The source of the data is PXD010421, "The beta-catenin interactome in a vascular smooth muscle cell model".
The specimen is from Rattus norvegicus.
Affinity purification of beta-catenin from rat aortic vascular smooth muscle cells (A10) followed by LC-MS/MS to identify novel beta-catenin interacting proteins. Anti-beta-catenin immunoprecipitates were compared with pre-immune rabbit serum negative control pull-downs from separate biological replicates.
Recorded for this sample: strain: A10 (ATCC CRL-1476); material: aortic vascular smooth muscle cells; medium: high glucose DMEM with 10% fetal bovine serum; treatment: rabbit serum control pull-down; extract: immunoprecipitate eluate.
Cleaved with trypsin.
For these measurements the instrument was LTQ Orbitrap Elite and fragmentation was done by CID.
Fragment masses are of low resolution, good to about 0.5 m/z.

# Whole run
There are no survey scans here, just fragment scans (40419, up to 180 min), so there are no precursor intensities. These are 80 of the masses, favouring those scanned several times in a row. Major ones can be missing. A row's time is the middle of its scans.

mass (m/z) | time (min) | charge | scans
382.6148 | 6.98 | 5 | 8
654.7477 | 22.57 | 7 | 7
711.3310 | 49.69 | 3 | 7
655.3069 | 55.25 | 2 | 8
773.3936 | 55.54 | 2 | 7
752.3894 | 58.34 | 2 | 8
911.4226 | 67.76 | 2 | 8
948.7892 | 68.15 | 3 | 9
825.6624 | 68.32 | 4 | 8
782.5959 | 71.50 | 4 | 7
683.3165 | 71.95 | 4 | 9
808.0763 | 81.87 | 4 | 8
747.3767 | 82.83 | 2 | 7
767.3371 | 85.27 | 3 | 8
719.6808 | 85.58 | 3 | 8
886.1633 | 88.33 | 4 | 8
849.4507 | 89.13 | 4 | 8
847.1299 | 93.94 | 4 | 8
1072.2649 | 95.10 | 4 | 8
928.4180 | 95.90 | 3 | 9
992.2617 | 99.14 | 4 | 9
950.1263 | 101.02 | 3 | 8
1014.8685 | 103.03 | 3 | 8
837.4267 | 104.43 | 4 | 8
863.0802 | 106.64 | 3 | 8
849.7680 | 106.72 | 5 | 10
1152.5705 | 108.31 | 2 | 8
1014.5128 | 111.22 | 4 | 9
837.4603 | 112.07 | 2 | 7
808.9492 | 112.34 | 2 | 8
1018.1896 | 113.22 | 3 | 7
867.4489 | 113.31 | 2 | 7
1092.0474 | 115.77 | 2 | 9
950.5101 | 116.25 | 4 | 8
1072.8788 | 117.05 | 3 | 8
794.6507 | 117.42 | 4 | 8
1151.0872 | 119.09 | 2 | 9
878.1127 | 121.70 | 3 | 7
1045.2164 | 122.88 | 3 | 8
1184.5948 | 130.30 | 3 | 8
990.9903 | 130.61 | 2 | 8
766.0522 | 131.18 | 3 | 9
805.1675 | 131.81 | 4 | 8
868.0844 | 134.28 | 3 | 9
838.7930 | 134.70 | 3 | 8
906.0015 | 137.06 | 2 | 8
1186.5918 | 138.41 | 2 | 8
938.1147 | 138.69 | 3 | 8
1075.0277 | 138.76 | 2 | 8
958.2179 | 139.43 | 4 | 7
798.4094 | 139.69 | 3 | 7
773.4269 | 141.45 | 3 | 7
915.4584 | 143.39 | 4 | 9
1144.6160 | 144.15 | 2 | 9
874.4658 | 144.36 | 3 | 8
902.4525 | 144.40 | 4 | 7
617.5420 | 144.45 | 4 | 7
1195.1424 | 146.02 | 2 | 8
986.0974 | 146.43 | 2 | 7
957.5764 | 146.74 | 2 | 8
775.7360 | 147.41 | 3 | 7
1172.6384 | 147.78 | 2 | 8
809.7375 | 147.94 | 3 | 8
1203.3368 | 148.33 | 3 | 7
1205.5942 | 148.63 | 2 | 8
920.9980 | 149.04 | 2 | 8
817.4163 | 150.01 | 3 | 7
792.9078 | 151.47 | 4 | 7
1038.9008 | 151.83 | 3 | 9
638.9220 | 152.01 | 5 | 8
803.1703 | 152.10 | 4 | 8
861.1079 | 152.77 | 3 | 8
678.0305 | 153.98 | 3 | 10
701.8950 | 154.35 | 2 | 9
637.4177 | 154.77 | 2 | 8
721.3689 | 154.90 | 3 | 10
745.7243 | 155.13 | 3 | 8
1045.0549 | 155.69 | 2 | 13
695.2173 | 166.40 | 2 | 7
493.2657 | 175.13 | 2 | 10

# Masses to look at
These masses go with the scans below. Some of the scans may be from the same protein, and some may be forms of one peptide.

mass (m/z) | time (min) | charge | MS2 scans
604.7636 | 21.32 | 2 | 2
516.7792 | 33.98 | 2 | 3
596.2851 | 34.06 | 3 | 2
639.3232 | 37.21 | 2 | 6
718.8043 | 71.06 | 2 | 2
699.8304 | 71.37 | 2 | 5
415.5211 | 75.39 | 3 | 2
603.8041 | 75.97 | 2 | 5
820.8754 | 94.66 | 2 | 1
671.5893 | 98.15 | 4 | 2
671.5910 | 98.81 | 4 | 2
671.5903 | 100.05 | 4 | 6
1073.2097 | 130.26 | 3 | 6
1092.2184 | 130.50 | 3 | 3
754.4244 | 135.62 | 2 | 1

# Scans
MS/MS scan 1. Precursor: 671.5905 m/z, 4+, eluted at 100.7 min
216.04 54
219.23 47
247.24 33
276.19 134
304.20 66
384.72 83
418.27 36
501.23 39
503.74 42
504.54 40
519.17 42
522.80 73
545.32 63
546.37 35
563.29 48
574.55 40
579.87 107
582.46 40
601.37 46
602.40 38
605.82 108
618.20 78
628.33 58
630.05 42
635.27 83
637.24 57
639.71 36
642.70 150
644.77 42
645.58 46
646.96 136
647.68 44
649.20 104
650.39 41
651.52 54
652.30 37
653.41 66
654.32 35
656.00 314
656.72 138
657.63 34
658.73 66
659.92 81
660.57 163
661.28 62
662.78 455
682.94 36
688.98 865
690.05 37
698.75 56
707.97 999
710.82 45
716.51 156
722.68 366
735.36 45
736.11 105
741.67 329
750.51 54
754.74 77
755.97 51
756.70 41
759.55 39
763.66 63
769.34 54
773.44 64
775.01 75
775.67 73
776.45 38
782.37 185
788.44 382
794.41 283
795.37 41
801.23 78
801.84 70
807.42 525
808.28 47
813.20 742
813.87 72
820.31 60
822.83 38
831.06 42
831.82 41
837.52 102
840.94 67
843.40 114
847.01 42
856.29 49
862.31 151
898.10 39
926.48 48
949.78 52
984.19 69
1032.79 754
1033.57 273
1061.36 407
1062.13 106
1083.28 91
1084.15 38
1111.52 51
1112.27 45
Plausible peptides: {"(cam)-VFNTTPDDLDLHVIYDVSHNIAK": "30%", "VFNTTPDDLD(cam)LHVIYDVSHNIAK": "20%", "VFNTTPD(cam)DLDLHVIYDVSHNIAK": "10%"}
The site of the modification is ambiguous.
Peak identities (best match): y5+ = 582.46, y7++ = 384.72, y15+++ = 579.87, y17+++ = 656.72, y18++ = 1032.79, y18+++ = 688.98, y19++ = 1083.28, y19+++ = 722.68, y21+++ = 794.41, y22+++ = 843.40, b2+ = 304.20, b3+ = 418.27, b4+ = 519.17, a2+ = 276.19

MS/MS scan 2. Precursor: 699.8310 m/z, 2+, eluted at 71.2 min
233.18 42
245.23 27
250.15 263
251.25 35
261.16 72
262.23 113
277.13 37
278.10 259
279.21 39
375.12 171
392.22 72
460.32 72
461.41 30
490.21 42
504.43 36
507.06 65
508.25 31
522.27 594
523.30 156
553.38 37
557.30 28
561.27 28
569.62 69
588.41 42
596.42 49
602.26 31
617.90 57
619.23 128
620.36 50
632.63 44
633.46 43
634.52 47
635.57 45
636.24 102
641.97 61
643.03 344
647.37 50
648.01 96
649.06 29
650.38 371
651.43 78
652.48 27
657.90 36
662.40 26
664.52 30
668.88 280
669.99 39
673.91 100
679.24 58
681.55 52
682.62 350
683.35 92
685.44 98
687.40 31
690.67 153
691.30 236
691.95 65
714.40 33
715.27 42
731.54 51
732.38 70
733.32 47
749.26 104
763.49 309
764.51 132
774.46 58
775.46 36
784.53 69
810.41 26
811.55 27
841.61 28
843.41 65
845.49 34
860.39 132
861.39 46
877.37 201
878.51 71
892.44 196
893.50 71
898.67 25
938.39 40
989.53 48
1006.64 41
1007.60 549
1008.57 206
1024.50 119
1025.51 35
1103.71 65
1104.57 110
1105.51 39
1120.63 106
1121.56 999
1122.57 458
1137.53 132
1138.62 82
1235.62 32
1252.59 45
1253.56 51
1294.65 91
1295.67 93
Plausible peptides: {"NYNDELQFLDK": "99%"}
Peak identities: y2+ = 262.23, y4+ = 522.27, y5+ = 650.38, y6+ = 763.49, y7+ = 892.44, y8+ = 1007.60, y9+ = 1121.56, y10++ = 643.03, b2+ = 278.10, b3+ = 392.22, b5+ = 636.24, b6+ = 749.26, b7+ = 877.37, b8+ = 1024.50, b9+ = 1137.53, b10+ = 1252.59, y8-H2O+ = 989.53, y9-NH3+ = 1104.57, b2-NH3+ = 261.16, b3-NH3+ = 375.12, b4-NH3+ = 490.21, b5-NH3+ = 619.23, b6-NH3+ = 732.38, b7-NH3+ = 860.39, b10-NH3+ = 1235.62, a2+ = 250.15, precursor-H2O++ = 690.67, y4+ M+1 = 523.30, b5-NH3+ M+1 = 620.36, y5+ M+1 = 651.43, y6+ M+1 = 764.51, b7-NH3+ M+1 = 861.39, b7+ M+1 = 878.51, y7+ M+1 = 893.50, y8+ M+1 = 1008.57, b8+ M+1 = 1025.51, y9-NH3+ M+1 = 1105.51, y9+ M+1 = 1122.57, b9+ M+1 = 1138.62

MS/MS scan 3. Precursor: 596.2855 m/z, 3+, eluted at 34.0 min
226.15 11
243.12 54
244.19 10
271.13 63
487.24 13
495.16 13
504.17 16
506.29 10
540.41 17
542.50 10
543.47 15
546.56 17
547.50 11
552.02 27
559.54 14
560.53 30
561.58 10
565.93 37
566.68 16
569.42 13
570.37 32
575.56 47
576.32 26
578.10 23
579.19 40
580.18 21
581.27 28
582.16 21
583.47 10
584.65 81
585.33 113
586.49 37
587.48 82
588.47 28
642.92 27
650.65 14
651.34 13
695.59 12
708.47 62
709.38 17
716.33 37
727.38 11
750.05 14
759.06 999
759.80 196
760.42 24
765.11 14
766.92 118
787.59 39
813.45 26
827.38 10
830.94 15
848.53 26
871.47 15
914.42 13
Plausible peptides: {"(cam)-NVTDVVNTC(cam)HDAGISK": "35%"}
Peak identities: y10++ = 552.02, y13++ = 708.47, y14++ = 759.06, b2+ = 271.13, a2+ = 243.12

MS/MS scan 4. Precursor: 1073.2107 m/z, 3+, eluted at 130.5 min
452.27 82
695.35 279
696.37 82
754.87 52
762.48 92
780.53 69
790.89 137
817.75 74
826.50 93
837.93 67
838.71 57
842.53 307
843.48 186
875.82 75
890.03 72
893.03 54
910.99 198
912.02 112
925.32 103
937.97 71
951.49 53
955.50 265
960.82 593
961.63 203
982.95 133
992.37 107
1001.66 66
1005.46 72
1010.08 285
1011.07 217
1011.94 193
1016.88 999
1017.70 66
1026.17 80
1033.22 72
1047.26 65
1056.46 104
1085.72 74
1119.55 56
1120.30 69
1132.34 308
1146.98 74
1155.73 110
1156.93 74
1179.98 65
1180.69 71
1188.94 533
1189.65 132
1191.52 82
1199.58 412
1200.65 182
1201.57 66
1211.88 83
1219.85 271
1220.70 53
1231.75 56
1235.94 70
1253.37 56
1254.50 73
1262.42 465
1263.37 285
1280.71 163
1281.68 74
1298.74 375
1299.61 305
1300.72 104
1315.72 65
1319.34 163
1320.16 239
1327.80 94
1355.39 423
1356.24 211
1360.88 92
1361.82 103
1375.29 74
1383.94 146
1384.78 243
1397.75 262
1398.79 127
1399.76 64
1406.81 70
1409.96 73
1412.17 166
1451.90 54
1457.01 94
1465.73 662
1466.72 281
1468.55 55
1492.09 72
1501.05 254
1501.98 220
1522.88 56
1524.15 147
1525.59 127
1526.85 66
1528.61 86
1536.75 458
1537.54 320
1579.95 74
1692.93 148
Plausible peptides: {"GLPQLGTLGAGNHYAEIQVVDEIFNEYAAK": "99%"}
Peak identities: y4+ = 452.27, y6+ = 695.35, y7+ = 842.53, y8+ = 955.50, y10+ = 1199.58, y11+ = 1298.74, y12+ = 1397.75, y20++ = 1155.73, y21++ = 1191.52, y22++ = 1219.85, y25++ = 1355.39, y26++ = 1412.17, y28++ = 1524.15, y28+++ = 1016.88, b8+ = 780.53, b16+ = 1579.95, b16++ = 790.89, b17+ = 1692.93, b19++ = 960.82, b20++ = 1010.08, b22++ = 1132.34, b23++ = 1188.94, b24++ = 1262.42, b25++ = 1319.34, b26++ = 1383.94, b28++ = 1501.05, b29++ = 1536.75, y11-H2O+ = 1280.71, b8-H2O+ = 762.48, b14-H2O+ = 1361.82, b17-H2O++ = 837.93, b19-H2O++ = 951.49, b18++ or y16-H2O++ = 910.99, y6+ M+1 = 696.37, y7+ M+1 = 843.48, y10+ M+1 = 1200.65, y11+ M+1 = 1299.61, y12+ M+1 = 1398.79

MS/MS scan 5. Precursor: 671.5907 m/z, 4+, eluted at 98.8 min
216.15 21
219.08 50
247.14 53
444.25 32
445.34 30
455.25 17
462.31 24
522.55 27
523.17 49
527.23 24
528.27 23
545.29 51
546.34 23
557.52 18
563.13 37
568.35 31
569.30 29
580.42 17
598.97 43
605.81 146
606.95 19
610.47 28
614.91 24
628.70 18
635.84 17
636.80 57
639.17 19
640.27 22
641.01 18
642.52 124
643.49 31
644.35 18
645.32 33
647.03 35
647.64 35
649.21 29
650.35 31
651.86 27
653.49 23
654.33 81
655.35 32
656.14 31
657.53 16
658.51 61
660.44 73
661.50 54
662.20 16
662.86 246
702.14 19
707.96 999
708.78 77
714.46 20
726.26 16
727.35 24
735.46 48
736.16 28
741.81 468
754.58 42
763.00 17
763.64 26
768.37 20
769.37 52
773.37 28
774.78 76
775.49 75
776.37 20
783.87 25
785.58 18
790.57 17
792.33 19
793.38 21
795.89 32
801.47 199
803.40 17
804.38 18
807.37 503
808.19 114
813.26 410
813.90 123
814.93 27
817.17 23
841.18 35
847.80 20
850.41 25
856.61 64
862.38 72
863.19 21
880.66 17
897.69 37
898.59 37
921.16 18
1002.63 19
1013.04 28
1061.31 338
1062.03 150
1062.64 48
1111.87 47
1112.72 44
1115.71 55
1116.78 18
Plausible peptides: {"VFNTTPDDLDLHVIYDVSH(cam)NIAK": "30%", "VFNTTPDDLDLH(cam)VIYDVSHNIAK": "20%", "VFNTTPDDLD(cam)LHVIYDVSHNIAK": "10%", "VFNTTPDDLDLHVIYD(cam)VSHNIAK": "5%"}
The site of the modification is ambiguous.
Peak identities (best match): y11++ = 658.51, y15++ = 897.69, y18++ = 1061.31, y18+++ = 707.96, y19+++ = 741.81, y21+++ = 813.26, b2+ = 247.14, b4+ = 462.31, b6+ = 660.44, b7+ = 775.49, b6-H2O+ = 642.52, y21-H2O+++ or y7-H2O+ = 807.37, b7+ M+1 = 776.37

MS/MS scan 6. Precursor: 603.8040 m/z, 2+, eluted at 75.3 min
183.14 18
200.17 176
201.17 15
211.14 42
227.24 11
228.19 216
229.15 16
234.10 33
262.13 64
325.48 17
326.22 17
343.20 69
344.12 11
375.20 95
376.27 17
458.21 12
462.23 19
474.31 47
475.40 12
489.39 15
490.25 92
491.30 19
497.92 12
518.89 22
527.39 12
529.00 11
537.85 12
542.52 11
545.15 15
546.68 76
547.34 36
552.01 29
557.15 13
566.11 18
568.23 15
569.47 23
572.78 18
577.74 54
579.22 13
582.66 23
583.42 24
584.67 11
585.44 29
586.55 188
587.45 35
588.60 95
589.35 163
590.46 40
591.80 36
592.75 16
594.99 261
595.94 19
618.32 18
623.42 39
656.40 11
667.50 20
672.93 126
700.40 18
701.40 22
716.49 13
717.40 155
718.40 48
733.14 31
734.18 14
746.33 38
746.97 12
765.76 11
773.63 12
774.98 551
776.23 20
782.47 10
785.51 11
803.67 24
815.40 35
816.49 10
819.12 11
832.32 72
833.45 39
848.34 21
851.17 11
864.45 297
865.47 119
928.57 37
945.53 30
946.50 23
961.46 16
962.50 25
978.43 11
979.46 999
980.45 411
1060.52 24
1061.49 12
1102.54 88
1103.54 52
Plausible peptides: {"NLDFQDVLDK": "99%"}
Peak identities: y2+ = 262.13, y3+ = 375.20, y4+ = 474.31, y5+ = 589.35, y6+ = 717.40, y7+ = 864.45, y8+ = 979.46, b2+ = 228.19, b3+ = 343.20, b4+ = 490.25, b7+ = 832.32, b8+ = 945.53, b9+ = 1060.52, y8-NH3+ = 962.50, b2-NH3+ = 211.14, b7-NH3+ = 815.40, b8-NH3+ = 928.57, a2+ = 200.17, precursor-H2O++ = 594.99, y3+ M+1 = 376.27, y4+ M+1 = 475.40, b4+ M+1 = 491.30, y5+ M+1 = 590.46, y6+ M+1 = 718.40, b7-NH3+ M+1 = 816.49, b7+ M+1 = 833.45, y7+ M+1 = 865.47, y8+ M+1 = 980.45, b9+ M+1 = 1061.49

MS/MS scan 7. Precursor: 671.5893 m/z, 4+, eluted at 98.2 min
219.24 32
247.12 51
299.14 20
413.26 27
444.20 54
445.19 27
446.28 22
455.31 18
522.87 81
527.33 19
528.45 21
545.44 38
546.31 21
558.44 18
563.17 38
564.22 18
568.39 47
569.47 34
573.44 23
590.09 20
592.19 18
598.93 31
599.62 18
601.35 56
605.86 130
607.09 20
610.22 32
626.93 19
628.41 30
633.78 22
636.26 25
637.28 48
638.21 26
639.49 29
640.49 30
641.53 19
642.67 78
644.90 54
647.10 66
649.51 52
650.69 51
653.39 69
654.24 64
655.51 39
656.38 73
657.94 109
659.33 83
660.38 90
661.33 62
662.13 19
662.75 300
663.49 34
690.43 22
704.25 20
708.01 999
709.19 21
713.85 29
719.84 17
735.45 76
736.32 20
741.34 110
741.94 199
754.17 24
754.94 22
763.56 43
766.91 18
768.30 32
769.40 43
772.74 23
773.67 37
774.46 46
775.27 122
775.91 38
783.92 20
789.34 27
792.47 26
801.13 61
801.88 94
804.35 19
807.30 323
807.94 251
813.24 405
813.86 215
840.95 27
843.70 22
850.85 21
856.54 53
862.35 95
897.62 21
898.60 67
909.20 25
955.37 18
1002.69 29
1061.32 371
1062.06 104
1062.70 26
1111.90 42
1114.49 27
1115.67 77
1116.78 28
Plausible peptides: {"VFNTTPDDLDLHVIYDVSH(cam)NIAK": "35%", "VFNTTPDDLD(cam)LHVIYDVSHNIAK": "20%", "VFNTTPDDLDLH(cam)VIYDVSHNIAK": "5%"}
The site of the modification is ambiguous.
Peak identities (best match): y5+ = 639.49, y13+++ = 522.87, y18++ = 1061.32, y18+++ = 708.01, y21+++ = 813.24, b2+ = 247.12, b5+ = 563.17, b6+ = 660.38, b7+ or y20+++ = 775.27, y22+++ or a8+ = 862.35, b5+ M+1 = 564.22

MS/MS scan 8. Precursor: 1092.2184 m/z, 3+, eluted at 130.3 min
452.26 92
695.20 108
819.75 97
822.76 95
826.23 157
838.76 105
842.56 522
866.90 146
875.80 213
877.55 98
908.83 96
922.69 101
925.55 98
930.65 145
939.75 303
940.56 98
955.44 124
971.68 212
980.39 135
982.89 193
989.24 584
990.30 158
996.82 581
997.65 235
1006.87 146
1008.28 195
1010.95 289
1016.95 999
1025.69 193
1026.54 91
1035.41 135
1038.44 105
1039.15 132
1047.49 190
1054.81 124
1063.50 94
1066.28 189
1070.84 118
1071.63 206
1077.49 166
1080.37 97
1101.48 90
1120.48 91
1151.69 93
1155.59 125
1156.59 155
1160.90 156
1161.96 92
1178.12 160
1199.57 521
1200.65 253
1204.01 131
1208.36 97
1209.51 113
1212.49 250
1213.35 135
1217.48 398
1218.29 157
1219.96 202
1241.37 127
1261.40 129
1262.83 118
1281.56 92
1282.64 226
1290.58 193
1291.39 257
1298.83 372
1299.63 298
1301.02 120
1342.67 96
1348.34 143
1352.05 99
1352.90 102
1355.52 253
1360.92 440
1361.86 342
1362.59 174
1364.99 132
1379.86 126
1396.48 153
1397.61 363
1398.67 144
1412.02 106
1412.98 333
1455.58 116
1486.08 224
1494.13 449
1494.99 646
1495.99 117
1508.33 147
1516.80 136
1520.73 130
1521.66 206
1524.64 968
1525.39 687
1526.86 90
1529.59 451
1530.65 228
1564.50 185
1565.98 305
Plausible peptides: {"(cam)-GLPQLGTLGAGNHYAEIQVVDEIFNEYAAK": "45%", "GLPQLGTLGAGNH(cam)YAEIQVVDEIFNEYAAK": "15%", "GLPQLGTLGAGNHYAE(cam)IQVVDEIFNEYAAK": "5%"}
The site of the modification is ambiguous.
Peak identities (best match): y4+ = 452.26, y6+ = 695.20, y7+ = 842.56, y8+ = 955.44, y10+ = 1199.57, y11+ = 1298.83, y12+ = 1397.61, y20++ = 1155.59, y28++ = 1524.64, y28+++ = 1016.95, b18++ = 939.75, b19++ = 989.24, b22++ = 1160.90, b23++ = 1217.48, b24++ = 1290.58, b27++ = 1494.13, b28++ = 1529.59, y11-NH3+ or b24-H2O++ = 1281.56, y26++ or b26++ = 1412.02, y10+ M+1 = 1200.65, y12+ M+1 = 1398.67

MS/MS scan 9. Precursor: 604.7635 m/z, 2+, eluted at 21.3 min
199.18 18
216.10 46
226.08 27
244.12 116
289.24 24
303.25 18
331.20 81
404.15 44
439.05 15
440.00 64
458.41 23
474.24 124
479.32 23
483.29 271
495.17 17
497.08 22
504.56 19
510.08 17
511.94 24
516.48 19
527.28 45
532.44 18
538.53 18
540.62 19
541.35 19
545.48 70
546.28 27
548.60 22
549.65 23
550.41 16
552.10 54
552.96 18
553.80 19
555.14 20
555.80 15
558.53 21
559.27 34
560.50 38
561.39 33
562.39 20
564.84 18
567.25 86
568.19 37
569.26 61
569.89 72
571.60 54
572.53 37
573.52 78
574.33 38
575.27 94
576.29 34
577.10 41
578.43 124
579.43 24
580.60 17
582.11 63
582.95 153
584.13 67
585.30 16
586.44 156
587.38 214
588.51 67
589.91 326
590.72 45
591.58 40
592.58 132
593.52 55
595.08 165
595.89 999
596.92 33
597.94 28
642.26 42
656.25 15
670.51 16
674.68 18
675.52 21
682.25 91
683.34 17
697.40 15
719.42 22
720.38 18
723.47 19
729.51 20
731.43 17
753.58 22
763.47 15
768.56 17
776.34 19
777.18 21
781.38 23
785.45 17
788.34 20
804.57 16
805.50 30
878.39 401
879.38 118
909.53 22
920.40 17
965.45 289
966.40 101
Plausible peptides: {"(cam)-GESPVDYDGGR": "40%", "GE(cam)SPVDYDGGR": "30%"}
The site of the modification is ambiguous.
Peak identities (best match): y3+ = 289.24, y4+ = 404.15, y5+ = 567.25, y6+ = 682.25, y7+ = 781.38, y8+ = 878.39, y9+ = 965.45, y9++ = 483.29, b2+ = 244.12, b3+ = 331.20, b5+ = 527.28, b6+ = 642.26, y9-H2O++ = 474.24, b2-H2O+ = 226.08, a2+ = 216.10, precursor-H2O++ = 595.89, y5+ M+1 = 568.19, y6+ M+1 = 683.34, y8+ M+1 = 879.38, y9+ M+1 = 966.40

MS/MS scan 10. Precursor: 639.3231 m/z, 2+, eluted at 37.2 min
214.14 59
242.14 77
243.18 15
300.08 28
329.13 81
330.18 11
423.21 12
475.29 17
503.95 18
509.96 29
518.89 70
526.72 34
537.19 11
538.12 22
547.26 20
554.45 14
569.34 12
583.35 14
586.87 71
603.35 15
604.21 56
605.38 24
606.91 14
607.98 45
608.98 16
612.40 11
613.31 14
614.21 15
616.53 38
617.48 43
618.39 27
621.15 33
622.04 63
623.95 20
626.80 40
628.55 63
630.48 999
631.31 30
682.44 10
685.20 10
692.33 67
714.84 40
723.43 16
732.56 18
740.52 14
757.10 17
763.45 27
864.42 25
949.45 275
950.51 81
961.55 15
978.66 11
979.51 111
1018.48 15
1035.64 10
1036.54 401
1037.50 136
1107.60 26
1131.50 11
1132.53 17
Plausible peptides: {"(cam)-IASPEGQDYLK": "85%"}
Peak identities: y8+ = 949.45, y9+ = 1036.54, y9++ = 518.89, y10+ = 1107.60, b3+ = 329.13, a2+ = 214.14, precursor-H2O++ = 630.48, y8+ M+1 = 950.51, y9+ M+1 = 1037.50

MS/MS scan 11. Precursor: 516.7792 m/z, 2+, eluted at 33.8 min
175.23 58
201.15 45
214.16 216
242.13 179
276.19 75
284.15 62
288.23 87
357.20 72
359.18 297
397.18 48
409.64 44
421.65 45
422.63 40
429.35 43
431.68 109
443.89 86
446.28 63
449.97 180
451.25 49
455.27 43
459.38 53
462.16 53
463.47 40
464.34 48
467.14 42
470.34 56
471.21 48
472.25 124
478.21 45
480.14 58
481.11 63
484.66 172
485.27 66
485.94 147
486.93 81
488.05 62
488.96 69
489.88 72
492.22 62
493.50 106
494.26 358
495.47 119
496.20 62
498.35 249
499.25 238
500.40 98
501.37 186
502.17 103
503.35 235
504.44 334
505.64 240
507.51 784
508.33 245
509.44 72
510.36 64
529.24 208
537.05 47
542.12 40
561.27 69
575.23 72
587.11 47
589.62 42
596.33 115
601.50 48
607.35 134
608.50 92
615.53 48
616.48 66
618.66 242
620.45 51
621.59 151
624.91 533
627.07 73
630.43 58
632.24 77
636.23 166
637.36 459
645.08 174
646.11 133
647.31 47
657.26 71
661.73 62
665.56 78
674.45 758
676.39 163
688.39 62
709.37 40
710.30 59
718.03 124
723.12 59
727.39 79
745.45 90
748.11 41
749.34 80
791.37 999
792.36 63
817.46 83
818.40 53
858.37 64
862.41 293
Plausible peptides: {"(cam)-LADM(ox)GIAIR": "85%"}
Peak identities: y1+ = 175.23, y2+ = 288.23, y3+ = 359.18, y4+ = 472.25, y5+ = 529.24, y6+ = 676.39, y7+ = 791.37, y8+ = 862.41, y8++ = 431.68, b2+ = 242.13, b3+ = 357.20, b5+ = 561.27, b6+ = 674.45, b7+ = 745.45, b8+ = 858.37, y4-NH3+ = 455.27, b7-H2O+ = 727.39, a2+ = 214.16, precursor-H2O++ = 507.51, y7+ M+1 = 792.36

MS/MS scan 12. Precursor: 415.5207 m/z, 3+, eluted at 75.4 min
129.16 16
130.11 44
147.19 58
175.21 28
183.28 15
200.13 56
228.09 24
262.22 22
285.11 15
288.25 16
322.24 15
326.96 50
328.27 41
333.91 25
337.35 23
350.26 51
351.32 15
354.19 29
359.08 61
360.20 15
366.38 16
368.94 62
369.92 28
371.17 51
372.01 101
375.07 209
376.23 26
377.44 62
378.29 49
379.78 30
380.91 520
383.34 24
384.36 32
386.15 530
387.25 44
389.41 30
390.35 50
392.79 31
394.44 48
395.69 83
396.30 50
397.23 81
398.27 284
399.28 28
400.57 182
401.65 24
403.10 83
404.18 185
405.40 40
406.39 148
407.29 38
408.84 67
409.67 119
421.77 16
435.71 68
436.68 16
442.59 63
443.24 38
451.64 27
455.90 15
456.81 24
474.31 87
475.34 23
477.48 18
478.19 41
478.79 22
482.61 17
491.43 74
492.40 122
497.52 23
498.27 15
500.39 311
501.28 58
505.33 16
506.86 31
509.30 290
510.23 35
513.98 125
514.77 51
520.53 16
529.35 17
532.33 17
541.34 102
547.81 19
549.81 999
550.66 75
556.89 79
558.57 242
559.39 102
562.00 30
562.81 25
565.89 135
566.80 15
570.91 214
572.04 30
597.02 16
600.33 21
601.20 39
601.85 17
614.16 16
Against scan 6, the neutral mass is about 37.95 Da heavier. Shared peaks include that scan's b2+, y3+ and y4+. Moved by the same mass: scan 6's b3+ to 380.91.
Plausible peptides: {"NLDFQDVLDK with a calcium ion in place of two protons (+37.947 Da) (unlocalised)": "90%"}
Peak identities: y3+ = 375.07, y4+ = 474.31, y8++ = 509.30, y9++ = 565.89, b2+ = 228.09, b3+ = 380.91, b6++ = 386.15, b8++ = 492.40, b9++ = 549.81, precursor-H2O+++ = 409.67, y3+ M+1 = 376.23, y4+ M+1 = 475.34

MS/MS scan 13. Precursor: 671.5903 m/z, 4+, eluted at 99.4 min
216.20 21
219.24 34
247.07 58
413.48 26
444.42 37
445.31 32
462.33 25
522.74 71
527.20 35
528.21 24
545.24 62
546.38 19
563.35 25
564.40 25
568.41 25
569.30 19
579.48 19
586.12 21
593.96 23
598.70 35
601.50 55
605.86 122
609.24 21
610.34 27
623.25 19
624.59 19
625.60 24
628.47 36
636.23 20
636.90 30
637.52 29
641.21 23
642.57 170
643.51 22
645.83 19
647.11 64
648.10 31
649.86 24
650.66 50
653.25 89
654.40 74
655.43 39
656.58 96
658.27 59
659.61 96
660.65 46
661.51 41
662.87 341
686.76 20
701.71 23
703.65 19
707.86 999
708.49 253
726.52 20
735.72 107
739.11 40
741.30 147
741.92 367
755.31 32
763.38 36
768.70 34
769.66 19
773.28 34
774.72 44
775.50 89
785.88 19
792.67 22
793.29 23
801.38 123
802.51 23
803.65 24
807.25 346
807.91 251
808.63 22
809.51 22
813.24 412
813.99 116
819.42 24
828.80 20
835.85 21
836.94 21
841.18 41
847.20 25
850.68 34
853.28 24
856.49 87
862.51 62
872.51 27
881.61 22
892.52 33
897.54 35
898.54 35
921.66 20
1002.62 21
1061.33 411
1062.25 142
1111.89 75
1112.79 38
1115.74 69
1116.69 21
Plausible peptides: {"VFNTTPDDLDLHVIYDVSH(cam)NIAK": "45%", "VFNTTPDDLDLH(cam)VIYDVSHNIAK": "10%", "VFNTTPDDLDLHVIYD(cam)VSHNIAK": "10%"}
The site of the modification is ambiguous.
Peak identities (best match): y6+ = 726.52, y18++ = 1061.33, y18+++ = 707.86, y21+++ = 813.24, b2+ = 247.07, b4+ = 462.33, b5+ = 563.35, b7+ = 775.50, y6-H2O+ = 708.49, y19-H2O+++ or y19-NH3+++ = 735.72

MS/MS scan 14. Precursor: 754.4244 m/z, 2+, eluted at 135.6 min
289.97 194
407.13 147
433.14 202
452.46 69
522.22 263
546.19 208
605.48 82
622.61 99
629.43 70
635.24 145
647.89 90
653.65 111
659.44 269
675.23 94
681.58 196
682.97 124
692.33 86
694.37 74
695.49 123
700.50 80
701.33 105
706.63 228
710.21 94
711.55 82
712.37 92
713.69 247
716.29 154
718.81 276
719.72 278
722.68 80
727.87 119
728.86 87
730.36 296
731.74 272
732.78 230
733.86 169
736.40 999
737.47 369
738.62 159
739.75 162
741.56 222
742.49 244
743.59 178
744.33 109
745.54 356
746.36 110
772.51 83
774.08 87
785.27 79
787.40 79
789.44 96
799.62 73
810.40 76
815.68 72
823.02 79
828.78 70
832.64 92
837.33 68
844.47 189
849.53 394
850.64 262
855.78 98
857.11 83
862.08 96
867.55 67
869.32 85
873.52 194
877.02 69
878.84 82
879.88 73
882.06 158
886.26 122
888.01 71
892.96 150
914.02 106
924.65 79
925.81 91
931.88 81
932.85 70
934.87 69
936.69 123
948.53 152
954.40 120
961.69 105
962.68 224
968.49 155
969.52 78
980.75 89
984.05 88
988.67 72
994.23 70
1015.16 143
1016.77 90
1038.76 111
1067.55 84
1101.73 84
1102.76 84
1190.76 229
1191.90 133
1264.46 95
Plausible peptides: {"(cam)-FLDLLLTLDYPK": "70%"}
Peak identities: y3+ = 407.13, y4+ = 522.22, y5+ = 635.24, y6+ = 736.40, y7+ = 849.53, y8+ = 962.68, y10+ = 1190.76, b3+ = 433.14, b4+ = 546.19, b5+ = 659.44, b6+ = 772.51, b7+ = 873.52, b9+ = 1101.73, precursor-H2O++ = 745.54, y6+ M+1 = 737.47, y7+ M+1 = 850.64, y10+ M+1 = 1191.90

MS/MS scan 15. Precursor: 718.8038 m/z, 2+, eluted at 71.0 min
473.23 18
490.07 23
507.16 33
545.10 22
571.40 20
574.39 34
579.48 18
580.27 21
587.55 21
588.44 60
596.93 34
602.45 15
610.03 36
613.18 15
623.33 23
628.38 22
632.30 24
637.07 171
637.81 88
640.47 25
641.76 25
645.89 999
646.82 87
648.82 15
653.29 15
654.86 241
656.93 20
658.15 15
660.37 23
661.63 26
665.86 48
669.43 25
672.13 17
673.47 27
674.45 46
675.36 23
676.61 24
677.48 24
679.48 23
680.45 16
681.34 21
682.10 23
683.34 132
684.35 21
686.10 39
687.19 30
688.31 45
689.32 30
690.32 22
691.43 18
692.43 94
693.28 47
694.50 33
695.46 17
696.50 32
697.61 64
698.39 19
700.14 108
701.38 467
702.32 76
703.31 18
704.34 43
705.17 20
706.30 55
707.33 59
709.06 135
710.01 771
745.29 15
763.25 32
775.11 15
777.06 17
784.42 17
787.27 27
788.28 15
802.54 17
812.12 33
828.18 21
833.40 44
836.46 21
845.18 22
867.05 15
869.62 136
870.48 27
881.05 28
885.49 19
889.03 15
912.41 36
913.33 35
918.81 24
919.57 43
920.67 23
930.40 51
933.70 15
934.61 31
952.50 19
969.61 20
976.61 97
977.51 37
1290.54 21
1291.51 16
Plausible peptides: {"NYNDELQFLDK, carrying a calcium ion in place of two protons (+37.947 Da) at an undetermined site": "35%"}
Peak identities: y7+ = 930.40, b4+ = 507.16, b6+ = 787.27, b10+ = 1290.54, y5-H2O+ = 632.30, y7-H2O+ = 912.41, b4-NH3+ = 490.07, precursor-H2O++ = 710.01, b6+ M+1 = 788.28, b10+ M+1 = 1291.51

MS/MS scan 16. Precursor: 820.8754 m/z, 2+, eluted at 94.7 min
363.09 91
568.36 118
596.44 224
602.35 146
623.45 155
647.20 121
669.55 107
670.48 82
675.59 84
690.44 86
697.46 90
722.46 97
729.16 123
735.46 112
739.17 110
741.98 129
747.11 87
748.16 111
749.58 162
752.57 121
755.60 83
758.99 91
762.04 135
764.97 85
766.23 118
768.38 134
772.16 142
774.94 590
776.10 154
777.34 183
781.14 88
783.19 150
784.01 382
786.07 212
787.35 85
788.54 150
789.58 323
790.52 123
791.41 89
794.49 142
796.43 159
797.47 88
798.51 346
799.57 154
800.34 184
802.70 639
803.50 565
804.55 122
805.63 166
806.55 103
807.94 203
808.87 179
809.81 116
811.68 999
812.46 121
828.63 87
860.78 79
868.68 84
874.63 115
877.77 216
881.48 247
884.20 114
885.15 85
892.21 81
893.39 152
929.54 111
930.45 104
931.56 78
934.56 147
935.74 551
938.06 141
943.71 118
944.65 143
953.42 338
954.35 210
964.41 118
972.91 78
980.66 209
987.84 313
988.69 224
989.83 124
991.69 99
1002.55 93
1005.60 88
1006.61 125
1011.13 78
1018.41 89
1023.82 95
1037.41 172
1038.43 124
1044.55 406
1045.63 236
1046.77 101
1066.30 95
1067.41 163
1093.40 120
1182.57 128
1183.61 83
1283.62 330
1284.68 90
Plausible peptides: {"(cam)-WNTDSVEEFLSEK": "40%"}
Peak identities: y3+ = 363.09, y5+ = 623.45, y6+ = 752.57, y7+ = 881.48, y8+ = 980.66, y9+ = 1067.41, y10+ = 1182.57, y11+ = 1283.62, b8+ = 1018.41, precursor-H2O++ = 811.68, y10+ M+1 = 1183.61, y11+ M+1 = 1284.68

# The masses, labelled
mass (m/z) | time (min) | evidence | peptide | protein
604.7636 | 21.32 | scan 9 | (cam)-GESPVDYDGGR (only a guess) | Pdia6, if the peptide is right
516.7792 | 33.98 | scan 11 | (cam)-LADM(ox)GIAIR | Rtcb
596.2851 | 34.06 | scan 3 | (cam)-NVTDVVNTC(cam)HDAGISK (only a guess) | Rtcb, if the peptide is right
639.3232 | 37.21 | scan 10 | (cam)-IASPEGQDYLK | Rtcb
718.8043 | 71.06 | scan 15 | NYNDELQFLDK, carrying a calcium ion in place of two protons (+37.947 Da) at an undetermined site (only a guess) | Rtcb, if the peptide is right
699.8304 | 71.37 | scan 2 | NYNDELQFLDK | Rtcb
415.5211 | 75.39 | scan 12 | NLDFQDVLDK and a calcium ion in place of two protons (+37.947 Da), position not fixed by the fragments | Rtcb
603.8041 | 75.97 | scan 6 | NLDFQDVLDK | Rtcb
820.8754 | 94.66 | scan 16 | (cam)-WNTDSVEEFLSEK (only a guess) | Selenof, if the peptide is right
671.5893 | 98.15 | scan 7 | VFNTTPDDLDLHVIYDVSH(cam)NIAK (only a guess) | Rtcb, if the peptide is right
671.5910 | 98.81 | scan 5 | VFNTTPDDLDLHVIYDVSH(cam)NIAK (only a guess) | Rtcb, if the peptide is right
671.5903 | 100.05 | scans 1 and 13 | VFNTTPDDLDLHVIYDVSH(cam)NIAK (only a guess) | Rtcb, if the peptide is right
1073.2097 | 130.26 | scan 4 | GLPQLGTLGAGNHYAEIQVVDEIFNEYAAK | Rtcb
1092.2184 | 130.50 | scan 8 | (cam)-GLPQLGTLGAGNHYAEIQVVDEIFNEYAAK (only a guess) | Rtcb, if the peptide is right
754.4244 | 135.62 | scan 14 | (cam)-FLDLLLTLDYPK (uncertain) | Plod2, if the peptide is right

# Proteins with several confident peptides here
- Scans 2, 4, 6, 10, 11 and 12: 5 peptides of RNA-splicing ligase RtcB homolog (Rtcb, Q6AYT3). These scans cover residues 4-14, 215-244, 298-308 and 442-460 of its 505 residues. Scans 1, 3, 5, 7, 8, 13 and 15 may belong here too.